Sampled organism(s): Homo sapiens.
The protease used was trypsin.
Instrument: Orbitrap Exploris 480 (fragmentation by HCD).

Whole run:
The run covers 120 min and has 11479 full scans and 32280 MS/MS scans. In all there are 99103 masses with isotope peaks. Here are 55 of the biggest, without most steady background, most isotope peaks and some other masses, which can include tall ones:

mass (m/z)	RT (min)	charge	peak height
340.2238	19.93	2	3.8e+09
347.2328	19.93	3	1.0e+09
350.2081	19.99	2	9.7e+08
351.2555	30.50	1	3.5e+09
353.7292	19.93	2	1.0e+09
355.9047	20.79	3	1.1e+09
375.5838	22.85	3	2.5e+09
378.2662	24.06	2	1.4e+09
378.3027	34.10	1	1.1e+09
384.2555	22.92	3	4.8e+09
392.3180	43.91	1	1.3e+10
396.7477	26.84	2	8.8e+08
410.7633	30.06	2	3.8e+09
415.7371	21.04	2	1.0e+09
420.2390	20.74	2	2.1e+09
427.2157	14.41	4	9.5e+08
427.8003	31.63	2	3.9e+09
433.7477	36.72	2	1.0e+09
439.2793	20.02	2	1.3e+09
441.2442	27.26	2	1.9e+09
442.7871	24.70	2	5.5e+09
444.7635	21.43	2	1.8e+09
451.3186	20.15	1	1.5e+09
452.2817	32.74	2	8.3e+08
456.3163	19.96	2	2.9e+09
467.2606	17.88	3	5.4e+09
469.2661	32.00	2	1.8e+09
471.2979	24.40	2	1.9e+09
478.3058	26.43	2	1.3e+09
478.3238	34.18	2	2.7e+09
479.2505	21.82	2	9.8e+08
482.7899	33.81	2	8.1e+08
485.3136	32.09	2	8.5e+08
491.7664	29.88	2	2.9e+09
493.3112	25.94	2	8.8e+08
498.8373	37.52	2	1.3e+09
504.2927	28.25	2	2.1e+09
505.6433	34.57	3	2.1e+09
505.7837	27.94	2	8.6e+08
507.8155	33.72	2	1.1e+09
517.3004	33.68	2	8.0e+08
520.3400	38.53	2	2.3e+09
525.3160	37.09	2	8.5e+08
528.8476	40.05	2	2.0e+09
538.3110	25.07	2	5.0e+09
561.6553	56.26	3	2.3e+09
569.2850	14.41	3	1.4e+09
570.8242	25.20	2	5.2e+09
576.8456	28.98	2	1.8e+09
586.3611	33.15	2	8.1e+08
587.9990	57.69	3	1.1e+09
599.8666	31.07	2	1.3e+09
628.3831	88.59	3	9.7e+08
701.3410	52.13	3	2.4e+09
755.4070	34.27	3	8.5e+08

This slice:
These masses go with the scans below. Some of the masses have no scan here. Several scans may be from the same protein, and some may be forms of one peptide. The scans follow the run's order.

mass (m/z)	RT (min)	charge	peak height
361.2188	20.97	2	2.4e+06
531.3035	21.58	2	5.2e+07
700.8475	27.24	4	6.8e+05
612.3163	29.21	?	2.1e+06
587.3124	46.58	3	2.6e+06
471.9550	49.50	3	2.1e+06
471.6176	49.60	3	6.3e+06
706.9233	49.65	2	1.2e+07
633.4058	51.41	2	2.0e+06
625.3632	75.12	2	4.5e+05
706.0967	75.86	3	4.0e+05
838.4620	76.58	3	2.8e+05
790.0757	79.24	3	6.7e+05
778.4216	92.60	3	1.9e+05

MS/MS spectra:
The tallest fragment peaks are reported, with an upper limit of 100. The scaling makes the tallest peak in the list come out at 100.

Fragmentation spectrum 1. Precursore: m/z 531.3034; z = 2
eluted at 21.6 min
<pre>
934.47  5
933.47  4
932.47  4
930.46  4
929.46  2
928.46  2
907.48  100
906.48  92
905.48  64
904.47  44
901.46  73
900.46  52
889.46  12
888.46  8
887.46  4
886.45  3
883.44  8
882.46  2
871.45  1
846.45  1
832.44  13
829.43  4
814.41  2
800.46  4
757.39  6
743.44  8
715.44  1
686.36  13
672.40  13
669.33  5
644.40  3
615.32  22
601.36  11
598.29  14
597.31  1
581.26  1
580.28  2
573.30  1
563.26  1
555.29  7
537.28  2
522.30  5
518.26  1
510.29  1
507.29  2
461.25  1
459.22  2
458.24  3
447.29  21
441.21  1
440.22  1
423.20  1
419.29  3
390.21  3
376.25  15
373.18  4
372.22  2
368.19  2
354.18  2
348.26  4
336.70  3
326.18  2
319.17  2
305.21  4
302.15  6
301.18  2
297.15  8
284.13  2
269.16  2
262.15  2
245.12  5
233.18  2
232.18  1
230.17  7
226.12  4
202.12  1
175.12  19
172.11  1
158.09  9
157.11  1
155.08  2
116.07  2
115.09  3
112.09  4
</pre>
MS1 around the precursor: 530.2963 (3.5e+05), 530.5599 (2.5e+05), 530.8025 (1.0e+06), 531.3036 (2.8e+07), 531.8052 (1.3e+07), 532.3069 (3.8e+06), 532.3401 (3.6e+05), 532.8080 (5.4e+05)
ID: [TMTpro]-AAPGAAGSR, almost certain
Fragment matches:
- 112.09: immonium R-NH3
- 157.11: y1-H2O
- 158.09: y1-NH3
- 175.12: y1
- 226.12: internal APG
- 245.12: y2-NH3
- 262.15: y2
- 297.15: internal APGA
- 302.15: y3-NH3
- 305.21: tag ion
- 319.17: y3
- 348.26: a1
- 354.18: internal PGAAG
- 373.18: y4-NH3
- 376.25: b1
- 390.21: y4
- 419.29: a2
- 441.21: internal PGAAGS
- 447.29: b2
- 461.25: y5
- 518.26: y6
- 522.30: precursor-H2O++
- 597.31: y7-H2O
- 598.29: y7-NH3
- 601.36: b4
- 615.32: y7
- 644.40: a5
- 669.33: y8-NH3
- 672.40: b5
- 686.36: y8
- 715.44: a6
- 743.44: b6
- 800.46: b7

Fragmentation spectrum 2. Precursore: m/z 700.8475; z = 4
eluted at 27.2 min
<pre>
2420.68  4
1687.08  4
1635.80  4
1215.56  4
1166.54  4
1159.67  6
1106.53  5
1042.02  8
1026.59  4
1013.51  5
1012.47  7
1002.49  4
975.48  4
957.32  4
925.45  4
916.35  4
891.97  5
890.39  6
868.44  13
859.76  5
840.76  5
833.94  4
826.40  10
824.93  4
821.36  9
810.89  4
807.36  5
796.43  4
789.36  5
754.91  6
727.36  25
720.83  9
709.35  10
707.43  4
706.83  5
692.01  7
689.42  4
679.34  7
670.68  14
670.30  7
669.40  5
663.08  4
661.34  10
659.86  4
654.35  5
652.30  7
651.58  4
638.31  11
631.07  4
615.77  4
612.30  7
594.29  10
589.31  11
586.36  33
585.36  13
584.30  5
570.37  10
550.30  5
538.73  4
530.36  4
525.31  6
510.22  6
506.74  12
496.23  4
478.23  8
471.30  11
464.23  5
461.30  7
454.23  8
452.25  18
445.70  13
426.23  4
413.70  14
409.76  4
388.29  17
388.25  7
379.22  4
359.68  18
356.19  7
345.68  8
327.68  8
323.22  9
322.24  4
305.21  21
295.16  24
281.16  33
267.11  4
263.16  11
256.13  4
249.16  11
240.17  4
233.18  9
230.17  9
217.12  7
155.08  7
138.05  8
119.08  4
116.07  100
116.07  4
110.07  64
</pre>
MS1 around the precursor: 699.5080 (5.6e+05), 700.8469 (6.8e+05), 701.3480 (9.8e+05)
ID: [TMTpro]-M[Oxidation]HEGDEGPGHHHK[TMTpro]PGLGEGTP, almost certain
Fragment matches:
- 110.07: immonium H
- 116.07: y1
- 217.12: y2
- 256.13: y3-H2O
- 295.16: b2++
- 305.21: tag ion
- 359.68: b3++
- 445.70: b5++
- 452.25: b1
- 454.23: internal PGLGE
- 510.22: b6++
- 525.31: b2-CH4SO
- 538.73: b7++
- 589.31: b2
- 612.30: y7-H2O
- 615.77: b9++
- 654.35: b3-CH4SO
- 692.01: b13+++
- 707.43: internal HHK[TMTpro]
- 709.35: y8-H2O
- 727.36: y8
- 821.36: b12++
- 826.40: b5-CH4SO
- 890.39: b5
- 1012.47: b7-CH4SO
- 1013.51: y17++
- 1042.02: y18++
- 1106.53: y19++
- 1159.67: y9
- 1166.54: b9-CH4SO

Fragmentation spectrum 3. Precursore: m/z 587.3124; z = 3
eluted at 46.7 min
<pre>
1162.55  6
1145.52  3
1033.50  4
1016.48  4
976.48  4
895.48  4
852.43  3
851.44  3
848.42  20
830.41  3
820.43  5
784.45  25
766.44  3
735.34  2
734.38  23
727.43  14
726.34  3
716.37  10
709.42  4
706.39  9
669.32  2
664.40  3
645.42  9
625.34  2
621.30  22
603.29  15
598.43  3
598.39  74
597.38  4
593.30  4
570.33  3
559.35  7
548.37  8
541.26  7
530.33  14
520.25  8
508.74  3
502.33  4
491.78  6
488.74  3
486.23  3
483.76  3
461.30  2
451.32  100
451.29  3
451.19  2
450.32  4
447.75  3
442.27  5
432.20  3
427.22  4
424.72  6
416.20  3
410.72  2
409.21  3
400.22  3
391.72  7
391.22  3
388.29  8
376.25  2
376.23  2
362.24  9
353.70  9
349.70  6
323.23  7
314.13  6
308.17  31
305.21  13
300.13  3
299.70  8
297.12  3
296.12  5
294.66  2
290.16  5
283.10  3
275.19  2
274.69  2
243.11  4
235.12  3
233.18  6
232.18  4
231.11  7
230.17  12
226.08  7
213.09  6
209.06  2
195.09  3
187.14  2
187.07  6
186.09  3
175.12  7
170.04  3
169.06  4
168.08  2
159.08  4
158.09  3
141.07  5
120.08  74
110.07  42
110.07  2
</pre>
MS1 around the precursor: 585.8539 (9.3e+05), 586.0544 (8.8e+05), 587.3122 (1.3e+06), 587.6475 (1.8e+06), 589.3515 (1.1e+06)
ID: LGHPDTLNQGEFK[TMTpro], almost certain
Fragment matches:
- 110.07: immonium H
- 120.08: immonium F
- 158.09: internal QG-CO
- 159.08: internal GE-CO
- 169.06: internal GE-H2O
- 186.09: internal QG
- 187.07: internal GE
- 195.09: internal GH
- 213.09: internal PD
- 235.12: internal HP
- 243.11: internal NQ
- 290.16: b3-H2O
- 296.12: internal PDT-H2O
- 299.70: y2++
- 300.13: internal NQG
- 305.21: tag ion
- 308.17: b3
- 314.13: internal PDT
- 416.20: b8-NH3++
- 424.72: b8++
- 427.22: internal PDTL
- 447.75: y5-H2O++
- 451.19: internal HPDT
- 451.32: y1
- 488.74: b9++
- 508.74: b10-NH3++
- 520.25: b5
- 541.26: internal PDTLN
- 593.30: a6
- 598.39: y2
- 603.29: b6-H2O
- 621.30: b6
- 669.32: internal PDTLNQ
- 706.39: a7
- 709.42: y3-H2O
- 716.37: b7-H2O
- 727.43: y3
- 734.38: b7
- 766.44: y4-H2O
- 784.45: y4
- 820.43: a8
- 830.41: b8-H2O
- 848.42: b8
- 895.48: y5-NH3
- 976.48: b9
- 1016.48: b10-NH3
- 1033.50: b10
- 1145.52: b11-NH3
- 1162.55: b11

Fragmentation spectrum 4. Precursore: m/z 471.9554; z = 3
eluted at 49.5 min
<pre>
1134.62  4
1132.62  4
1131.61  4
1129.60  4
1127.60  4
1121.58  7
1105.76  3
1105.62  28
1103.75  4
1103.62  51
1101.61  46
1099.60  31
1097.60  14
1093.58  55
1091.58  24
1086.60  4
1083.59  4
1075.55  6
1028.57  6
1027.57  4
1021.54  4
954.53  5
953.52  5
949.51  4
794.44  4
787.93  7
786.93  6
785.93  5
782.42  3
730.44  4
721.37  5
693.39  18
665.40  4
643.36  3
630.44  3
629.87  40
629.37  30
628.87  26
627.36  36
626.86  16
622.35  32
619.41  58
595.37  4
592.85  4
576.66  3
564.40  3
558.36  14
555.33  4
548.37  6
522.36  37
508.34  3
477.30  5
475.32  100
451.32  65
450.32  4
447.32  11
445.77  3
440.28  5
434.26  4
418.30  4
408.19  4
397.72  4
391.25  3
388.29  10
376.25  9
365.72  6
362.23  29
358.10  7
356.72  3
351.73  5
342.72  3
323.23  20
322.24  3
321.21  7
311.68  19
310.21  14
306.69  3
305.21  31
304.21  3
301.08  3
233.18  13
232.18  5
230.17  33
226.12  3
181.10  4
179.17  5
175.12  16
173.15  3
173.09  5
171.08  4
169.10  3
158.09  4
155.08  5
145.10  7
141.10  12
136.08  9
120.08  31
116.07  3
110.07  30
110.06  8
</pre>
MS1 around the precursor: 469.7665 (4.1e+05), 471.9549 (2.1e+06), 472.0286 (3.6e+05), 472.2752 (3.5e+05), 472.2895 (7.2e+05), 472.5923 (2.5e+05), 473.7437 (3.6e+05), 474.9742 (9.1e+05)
ID: [TMTpro]-GLM[Oxidation]ATPAK[TMTpro] with an M+1 precursor, highly likely
Fragment matches:
- 305.21: tag ion
- 310.21: y3++
- 351.73: y4-H2O++
- 362.23: b1
- 447.32: a2
- 451.32: y1
- 475.32: b2
- 522.36: y2
- 558.36: b3-CH4SO
- 619.41: y3
- 622.35: b3
- 665.40: a4
- 693.39: b4
- 730.44: b5-CH4SO
- 794.44: b5

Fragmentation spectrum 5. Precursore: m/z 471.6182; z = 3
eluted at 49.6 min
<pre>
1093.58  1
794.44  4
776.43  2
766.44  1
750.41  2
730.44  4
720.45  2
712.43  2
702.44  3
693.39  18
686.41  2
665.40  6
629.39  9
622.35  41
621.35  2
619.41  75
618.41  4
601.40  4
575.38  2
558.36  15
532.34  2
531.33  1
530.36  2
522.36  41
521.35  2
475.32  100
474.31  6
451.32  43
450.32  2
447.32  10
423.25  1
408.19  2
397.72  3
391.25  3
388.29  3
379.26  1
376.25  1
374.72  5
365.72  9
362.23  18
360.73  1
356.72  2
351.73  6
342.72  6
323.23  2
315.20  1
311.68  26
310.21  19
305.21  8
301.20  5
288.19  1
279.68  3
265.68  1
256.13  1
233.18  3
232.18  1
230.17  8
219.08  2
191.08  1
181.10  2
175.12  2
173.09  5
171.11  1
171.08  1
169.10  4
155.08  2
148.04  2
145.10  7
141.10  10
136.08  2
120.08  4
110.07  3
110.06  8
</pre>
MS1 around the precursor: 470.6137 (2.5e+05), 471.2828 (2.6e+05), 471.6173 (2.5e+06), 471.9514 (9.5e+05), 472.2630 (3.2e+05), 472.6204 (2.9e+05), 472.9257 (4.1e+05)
ID: [TMTpro]-GLM[Oxidation]ATPAK[TMTpro], almost certain
Fragment matches:
- 141.10: internal PA-CO
- 145.10: internal AT-CO
- 155.08: internal AT-H2O
- 169.10: internal PA
- 173.09: internal AT
- 191.08: internal M[Oxidation]A-CO
- 219.08: internal M[Oxidation]A
- 305.21: tag ion
- 310.21: y3++
- 351.73: y4-H2O++
- 360.73: y4++
- 362.23: b1
- 447.32: a2
- 451.32: y1
- 475.32: b2
- 522.36: y2
- 558.36: b3-CH4SO
- 601.40: y3-H2O
- 619.41: y3
- 622.35: b3
- 629.39: b4-CH4SO
- 665.40: a4
- 693.39: b4
- 702.44: y4-H2O
- 720.45: y4
- 730.44: b5-CH4SO
- 766.44: a5
- 776.43: b5-H2O
- 794.44: b5

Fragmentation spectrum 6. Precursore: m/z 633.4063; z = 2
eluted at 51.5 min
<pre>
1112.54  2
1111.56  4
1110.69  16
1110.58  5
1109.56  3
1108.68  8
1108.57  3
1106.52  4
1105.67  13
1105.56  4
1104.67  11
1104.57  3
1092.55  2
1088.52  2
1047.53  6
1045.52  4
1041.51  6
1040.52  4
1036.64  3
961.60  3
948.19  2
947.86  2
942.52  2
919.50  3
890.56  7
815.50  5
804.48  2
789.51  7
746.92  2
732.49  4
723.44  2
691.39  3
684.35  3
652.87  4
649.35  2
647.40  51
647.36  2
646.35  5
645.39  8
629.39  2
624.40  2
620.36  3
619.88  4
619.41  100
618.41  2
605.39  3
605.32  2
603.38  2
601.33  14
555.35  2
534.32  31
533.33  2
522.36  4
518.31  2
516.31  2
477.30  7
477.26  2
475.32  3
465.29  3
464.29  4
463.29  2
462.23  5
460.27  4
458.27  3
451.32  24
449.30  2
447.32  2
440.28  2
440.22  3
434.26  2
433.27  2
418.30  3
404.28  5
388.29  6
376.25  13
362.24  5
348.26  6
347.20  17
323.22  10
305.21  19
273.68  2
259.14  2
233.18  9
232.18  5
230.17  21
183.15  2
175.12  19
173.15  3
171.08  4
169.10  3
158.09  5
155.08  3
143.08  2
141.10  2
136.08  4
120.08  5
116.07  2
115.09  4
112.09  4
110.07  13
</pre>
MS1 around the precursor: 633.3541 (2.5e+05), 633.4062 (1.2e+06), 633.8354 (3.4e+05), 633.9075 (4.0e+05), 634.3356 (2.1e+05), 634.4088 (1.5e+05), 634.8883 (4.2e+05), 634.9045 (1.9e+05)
ID: [TMTpro]-AGTLPAK[TMTpro], highly likely
Fragment matches:
- 305.21: tag ion
- 348.26: a1
- 376.25: b1
- 433.27: b2
- 451.32: y1
- 516.31: b3-H2O
- 522.36: y2
- 534.32: b3
- 619.41: y3
- 624.40: precursor-H2O++
- 629.39: b4-H2O
- 647.40: b4
- 732.49: y4
- 815.50: b6
- 890.56: y6

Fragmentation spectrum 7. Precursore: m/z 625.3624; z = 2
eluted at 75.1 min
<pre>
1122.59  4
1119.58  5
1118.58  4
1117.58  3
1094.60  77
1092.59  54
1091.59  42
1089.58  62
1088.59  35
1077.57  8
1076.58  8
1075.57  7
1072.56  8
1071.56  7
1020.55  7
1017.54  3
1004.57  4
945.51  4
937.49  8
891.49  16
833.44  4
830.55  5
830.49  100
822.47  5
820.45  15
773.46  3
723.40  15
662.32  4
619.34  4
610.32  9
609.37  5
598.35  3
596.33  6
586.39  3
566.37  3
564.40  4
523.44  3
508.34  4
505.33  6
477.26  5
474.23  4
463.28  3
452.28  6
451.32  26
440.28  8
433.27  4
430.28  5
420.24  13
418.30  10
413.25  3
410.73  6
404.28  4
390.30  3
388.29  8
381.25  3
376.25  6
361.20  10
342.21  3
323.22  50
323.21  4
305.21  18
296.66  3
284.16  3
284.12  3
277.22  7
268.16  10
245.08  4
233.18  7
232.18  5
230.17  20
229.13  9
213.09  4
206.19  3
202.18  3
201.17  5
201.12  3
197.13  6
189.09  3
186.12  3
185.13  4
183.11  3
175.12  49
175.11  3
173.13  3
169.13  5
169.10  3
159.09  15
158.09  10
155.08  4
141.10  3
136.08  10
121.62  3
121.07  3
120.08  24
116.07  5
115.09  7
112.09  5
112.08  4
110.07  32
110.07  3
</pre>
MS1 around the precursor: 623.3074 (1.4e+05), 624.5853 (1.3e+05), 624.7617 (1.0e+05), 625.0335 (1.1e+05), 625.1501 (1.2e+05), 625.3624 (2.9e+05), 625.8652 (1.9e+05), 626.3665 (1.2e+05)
ID: [TMTpro]-N[Deamidated]GFPVALAR, almost certain
Fragment matches:
- 112.09: immonium R-NH3
- 120.08: immonium F
- 158.09: y1-NH3
- 175.12: y1
- 229.13: y2-NH3
- 268.16: internal PVA
- 305.21: tag ion
- 342.21: y3-NH3
- 381.25: internal PVAL
- 413.25: y4-NH3
- 420.24: b1
- 430.28: y4
- 452.28: internal PVALA
- 477.26: b2
- 596.33: a3
- 609.37: y6-NH3
- 773.46: y7
- 820.45: b5
- 830.49: y8
- 891.49: b6
- 1004.57: b7

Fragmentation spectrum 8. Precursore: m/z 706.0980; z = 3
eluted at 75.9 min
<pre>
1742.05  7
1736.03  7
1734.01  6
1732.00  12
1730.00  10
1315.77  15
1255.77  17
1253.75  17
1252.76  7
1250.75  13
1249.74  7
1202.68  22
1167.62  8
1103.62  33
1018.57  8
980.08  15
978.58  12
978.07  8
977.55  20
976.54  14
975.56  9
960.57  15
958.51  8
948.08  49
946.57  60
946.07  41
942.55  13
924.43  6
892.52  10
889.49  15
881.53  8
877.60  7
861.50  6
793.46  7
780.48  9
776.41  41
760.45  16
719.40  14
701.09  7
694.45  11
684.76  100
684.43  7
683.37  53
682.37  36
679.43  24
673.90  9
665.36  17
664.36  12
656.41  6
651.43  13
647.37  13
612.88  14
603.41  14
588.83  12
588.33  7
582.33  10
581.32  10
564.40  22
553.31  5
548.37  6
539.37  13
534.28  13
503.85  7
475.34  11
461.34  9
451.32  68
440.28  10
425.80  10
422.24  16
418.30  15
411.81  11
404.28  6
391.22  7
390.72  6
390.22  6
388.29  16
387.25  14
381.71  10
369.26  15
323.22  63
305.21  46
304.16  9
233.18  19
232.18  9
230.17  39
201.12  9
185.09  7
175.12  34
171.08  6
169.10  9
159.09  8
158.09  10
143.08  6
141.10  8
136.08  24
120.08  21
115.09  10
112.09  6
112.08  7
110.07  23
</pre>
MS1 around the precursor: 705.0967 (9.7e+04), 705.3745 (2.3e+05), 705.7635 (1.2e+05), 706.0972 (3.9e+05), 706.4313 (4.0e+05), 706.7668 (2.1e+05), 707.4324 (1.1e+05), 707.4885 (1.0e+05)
ID: [TMTpro]-K[TMTpro]IVGAM[Oxidation]VQIITYR, highly likely
Fragment matches:
- 112.09: immonium R-NH3
- 136.08: immonium Y
- 158.09: y1-NH3
- 175.12: y1
- 305.21: tag ion
- 369.26: b1++
- 425.80: b2++
- 475.34: b3++
- 503.85: b4++
- 539.37: b5++
- 612.88: b6++
- 684.76: precursor-CH4SO+++
- 793.46: y6
- 892.52: y7
- 975.56: y8-CH4SO
- 1103.62: y10-CH4SO
- 1167.62: y10
- 1202.68: y11-CH4SO
- 1315.77: y12-CH4SO

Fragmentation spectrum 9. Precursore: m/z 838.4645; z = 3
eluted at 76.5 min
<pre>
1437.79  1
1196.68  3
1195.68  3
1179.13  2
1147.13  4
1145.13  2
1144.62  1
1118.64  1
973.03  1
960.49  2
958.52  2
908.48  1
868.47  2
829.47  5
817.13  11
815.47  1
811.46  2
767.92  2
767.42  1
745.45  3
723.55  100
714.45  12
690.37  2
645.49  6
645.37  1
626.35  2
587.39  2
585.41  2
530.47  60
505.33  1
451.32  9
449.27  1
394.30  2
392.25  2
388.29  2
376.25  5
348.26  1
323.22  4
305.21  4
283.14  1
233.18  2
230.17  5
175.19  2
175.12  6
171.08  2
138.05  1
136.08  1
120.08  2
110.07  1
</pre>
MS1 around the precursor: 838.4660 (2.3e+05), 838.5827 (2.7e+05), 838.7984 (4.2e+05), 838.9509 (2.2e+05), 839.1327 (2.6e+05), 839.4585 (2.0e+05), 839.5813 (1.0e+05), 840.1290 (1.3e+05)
ID: [TMTpro]-SLM[Oxidation]EQDVK[TMTpro]EN[Deamidated]EALLLR, highly likely
Fragment matches:
- 175.12: y1
- 305.21: tag ion
- 392.25: b1
- 505.33: b2
- 585.41: y5
- 714.45: y6
- 745.45: y10++
- 811.46: y7-H2O
- 817.13: precursor-CH4SO+++
- 829.47: y7
- 958.52: y8
- 960.49: b6-CH4SO

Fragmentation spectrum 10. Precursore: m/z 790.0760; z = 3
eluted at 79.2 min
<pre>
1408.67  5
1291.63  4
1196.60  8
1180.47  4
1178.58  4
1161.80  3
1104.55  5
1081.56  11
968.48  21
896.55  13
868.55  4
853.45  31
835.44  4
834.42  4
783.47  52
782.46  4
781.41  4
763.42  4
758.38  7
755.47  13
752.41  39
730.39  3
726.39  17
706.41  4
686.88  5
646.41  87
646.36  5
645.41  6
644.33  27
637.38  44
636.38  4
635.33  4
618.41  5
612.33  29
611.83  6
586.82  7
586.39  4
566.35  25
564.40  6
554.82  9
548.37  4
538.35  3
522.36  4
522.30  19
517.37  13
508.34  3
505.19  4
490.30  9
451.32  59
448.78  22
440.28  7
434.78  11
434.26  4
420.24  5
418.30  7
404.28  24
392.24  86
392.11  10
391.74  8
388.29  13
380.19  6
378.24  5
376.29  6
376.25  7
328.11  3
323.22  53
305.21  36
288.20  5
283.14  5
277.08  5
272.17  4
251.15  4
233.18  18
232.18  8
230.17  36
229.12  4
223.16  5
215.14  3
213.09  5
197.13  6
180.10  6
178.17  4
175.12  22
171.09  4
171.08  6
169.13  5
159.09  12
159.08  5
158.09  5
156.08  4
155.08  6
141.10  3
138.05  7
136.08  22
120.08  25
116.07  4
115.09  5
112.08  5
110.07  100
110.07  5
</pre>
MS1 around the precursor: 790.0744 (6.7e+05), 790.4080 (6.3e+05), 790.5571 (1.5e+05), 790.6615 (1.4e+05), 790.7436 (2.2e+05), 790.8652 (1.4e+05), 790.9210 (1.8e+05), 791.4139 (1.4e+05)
ID: [TMTpro]-VIEHIM[Oxidation]EDLDTN[Deamidated]ADK[TMTpro], almost certain
Fragment matches:
- 110.07: immonium H
- 223.16: internal HI-CO
- 229.12: internal DL
- 251.15: internal HI
- 277.08: internal M[Oxidation]E
- 305.21: tag ion
- 376.29: a1
- 380.19: internal IEH
- 392.11: internal M[Oxidation]ED
- 392.24: b4++
- 404.28: b1
- 448.78: b5++
- 451.32: y1
- 505.19: internal IM[Oxidation]ED
- 517.37: b2
- 522.30: b6++
- 566.35: y2
- 586.82: b7++
- 618.41: a3
- 635.33: b8-H2O++
- 637.38: y3
- 644.33: b8++
- 646.41: b3
- 752.41: y4
- 755.47: a4
- 758.38: b10++
- 783.47: b4
- 835.44: y5-H2O
- 853.45: y5
- 868.55: a5
- 896.55: b5
- 968.48: y6
- 1081.56: y7
- 1178.58: y8-H2O
- 1196.60: y8
- 1408.67: y10-CH4SO

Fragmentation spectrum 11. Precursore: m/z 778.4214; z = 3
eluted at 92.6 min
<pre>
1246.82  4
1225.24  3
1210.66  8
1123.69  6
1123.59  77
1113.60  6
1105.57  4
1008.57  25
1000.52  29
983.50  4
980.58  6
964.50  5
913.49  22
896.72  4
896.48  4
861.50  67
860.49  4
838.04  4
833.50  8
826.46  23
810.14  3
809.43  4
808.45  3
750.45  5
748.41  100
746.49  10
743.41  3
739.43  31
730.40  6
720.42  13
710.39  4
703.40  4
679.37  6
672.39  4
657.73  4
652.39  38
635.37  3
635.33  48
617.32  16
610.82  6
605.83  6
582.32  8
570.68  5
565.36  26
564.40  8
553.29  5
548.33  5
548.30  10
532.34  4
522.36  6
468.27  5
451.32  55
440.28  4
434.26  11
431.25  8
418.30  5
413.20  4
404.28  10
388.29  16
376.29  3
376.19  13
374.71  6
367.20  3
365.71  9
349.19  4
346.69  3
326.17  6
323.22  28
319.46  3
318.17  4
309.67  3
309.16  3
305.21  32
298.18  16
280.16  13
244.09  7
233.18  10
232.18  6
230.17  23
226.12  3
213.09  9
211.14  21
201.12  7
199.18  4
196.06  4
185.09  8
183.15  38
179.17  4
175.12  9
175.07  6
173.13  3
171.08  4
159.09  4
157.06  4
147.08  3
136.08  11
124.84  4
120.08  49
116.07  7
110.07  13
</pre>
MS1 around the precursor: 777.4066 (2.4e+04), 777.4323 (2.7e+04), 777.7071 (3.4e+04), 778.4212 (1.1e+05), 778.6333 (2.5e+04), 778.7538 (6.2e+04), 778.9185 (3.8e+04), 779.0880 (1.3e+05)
ID: [TMTpro]-ENSLLFDPLSSSSSNK[TMTpro], almost certain
Fragment matches:
- 120.08: immonium F
- 147.08: internal SS-CO
- 157.06: internal SS-H2O
- 173.13: internal SL-CO
- 175.07: internal SS
- 183.15: internal PL-CO
- 185.09: internal DP-CO
- 201.12: internal SL
- 211.14: internal PL
- 213.09: internal DP
- 280.16: internal PLS-H2O
- 298.18: internal PLS
- 305.21: tag ion
- 326.17: internal DPL
- 376.19: internal LFD
- 413.20: internal DPLS
- 434.26: b1
- 451.32: y1
- 548.30: b2
- 548.33: y2-NH3
- 565.36: y2
- 605.83: y9++
- 617.32: b3-H2O
- 635.33: b3
- 635.37: y3-NH3
- 652.39: y3
- 720.42: a4
- 730.40: b4-H2O
- 739.43: y4
- 748.41: b4
- 808.45: y5-H2O
- 809.43: y5-NH3
- 826.46: y5
- 833.50: a5
- 861.50: b5
- 913.49: y6
- 980.58: a6
- 983.50: y7-NH3
- 1000.52: y7
- 1008.57: b6
- 1105.57: b7-H2O
- 1113.60: y8
- 1123.59: b7
- 1210.66: y9

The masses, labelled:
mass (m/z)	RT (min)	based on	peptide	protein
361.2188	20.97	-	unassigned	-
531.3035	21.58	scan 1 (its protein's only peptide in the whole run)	[TMTpro]-AAPGAAGSR	H1-10 (rests on one peptide)
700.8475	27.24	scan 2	[TMTpro]-M[Oxidation]HEGDEGPGHHHK[TMTpro]PGLGEGTP	S100A9
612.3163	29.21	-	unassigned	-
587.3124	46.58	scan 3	LGHPDTLNQGEFK[TMTpro]	S100A9
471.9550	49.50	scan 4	[TMTpro]-GLM[Oxidation]ATPAK[TMTpro] with an M+1 precursor	MPO (or a close relative)
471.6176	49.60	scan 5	[TMTpro]-GLM[Oxidation]ATPAK[TMTpro]	MPO (or a close relative)
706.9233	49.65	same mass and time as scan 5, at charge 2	[TMTpro]-GLM[Oxidation]ATPAK[TMTpro]	MPO (or a close relative)
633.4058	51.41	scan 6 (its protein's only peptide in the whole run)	[TMTpro]-AGTLPAK[TMTpro]	PTGR3 (rests on one peptide)
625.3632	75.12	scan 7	[TMTpro]-N[Deamidated]GFPVALAR	MPO
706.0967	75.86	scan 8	[TMTpro]-K[TMTpro]IVGAM[Oxidation]VQIITYR	MPO
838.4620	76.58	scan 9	[TMTpro]-SLM[Oxidation]EQDVK[TMTpro]EN[Deamidated]EALLLR	FERMT2
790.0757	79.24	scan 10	[TMTpro]-VIEHIM[Oxidation]EDLDTN[Deamidated]ADK[TMTpro]	S100A9
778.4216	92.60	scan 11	[TMTpro]-ENSLLFDPLSSSSSNK[TMTpro]	ANPEP

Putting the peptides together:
- Scans 2, 3 and 10: 3 peptides of Protein S100-A9 (S100A9, P06702). These scans cover residues 26-38, 58-72 and 94-114 of its 114 residues.
- Scans 4, 5, 7 and 8: 3 peptides of Myeloperoxidase (MPO, P05164). These scans cover residues 220-228, 448-460 and 549-556 of its 745 residues. 1 of the peptides could also come from a close relative.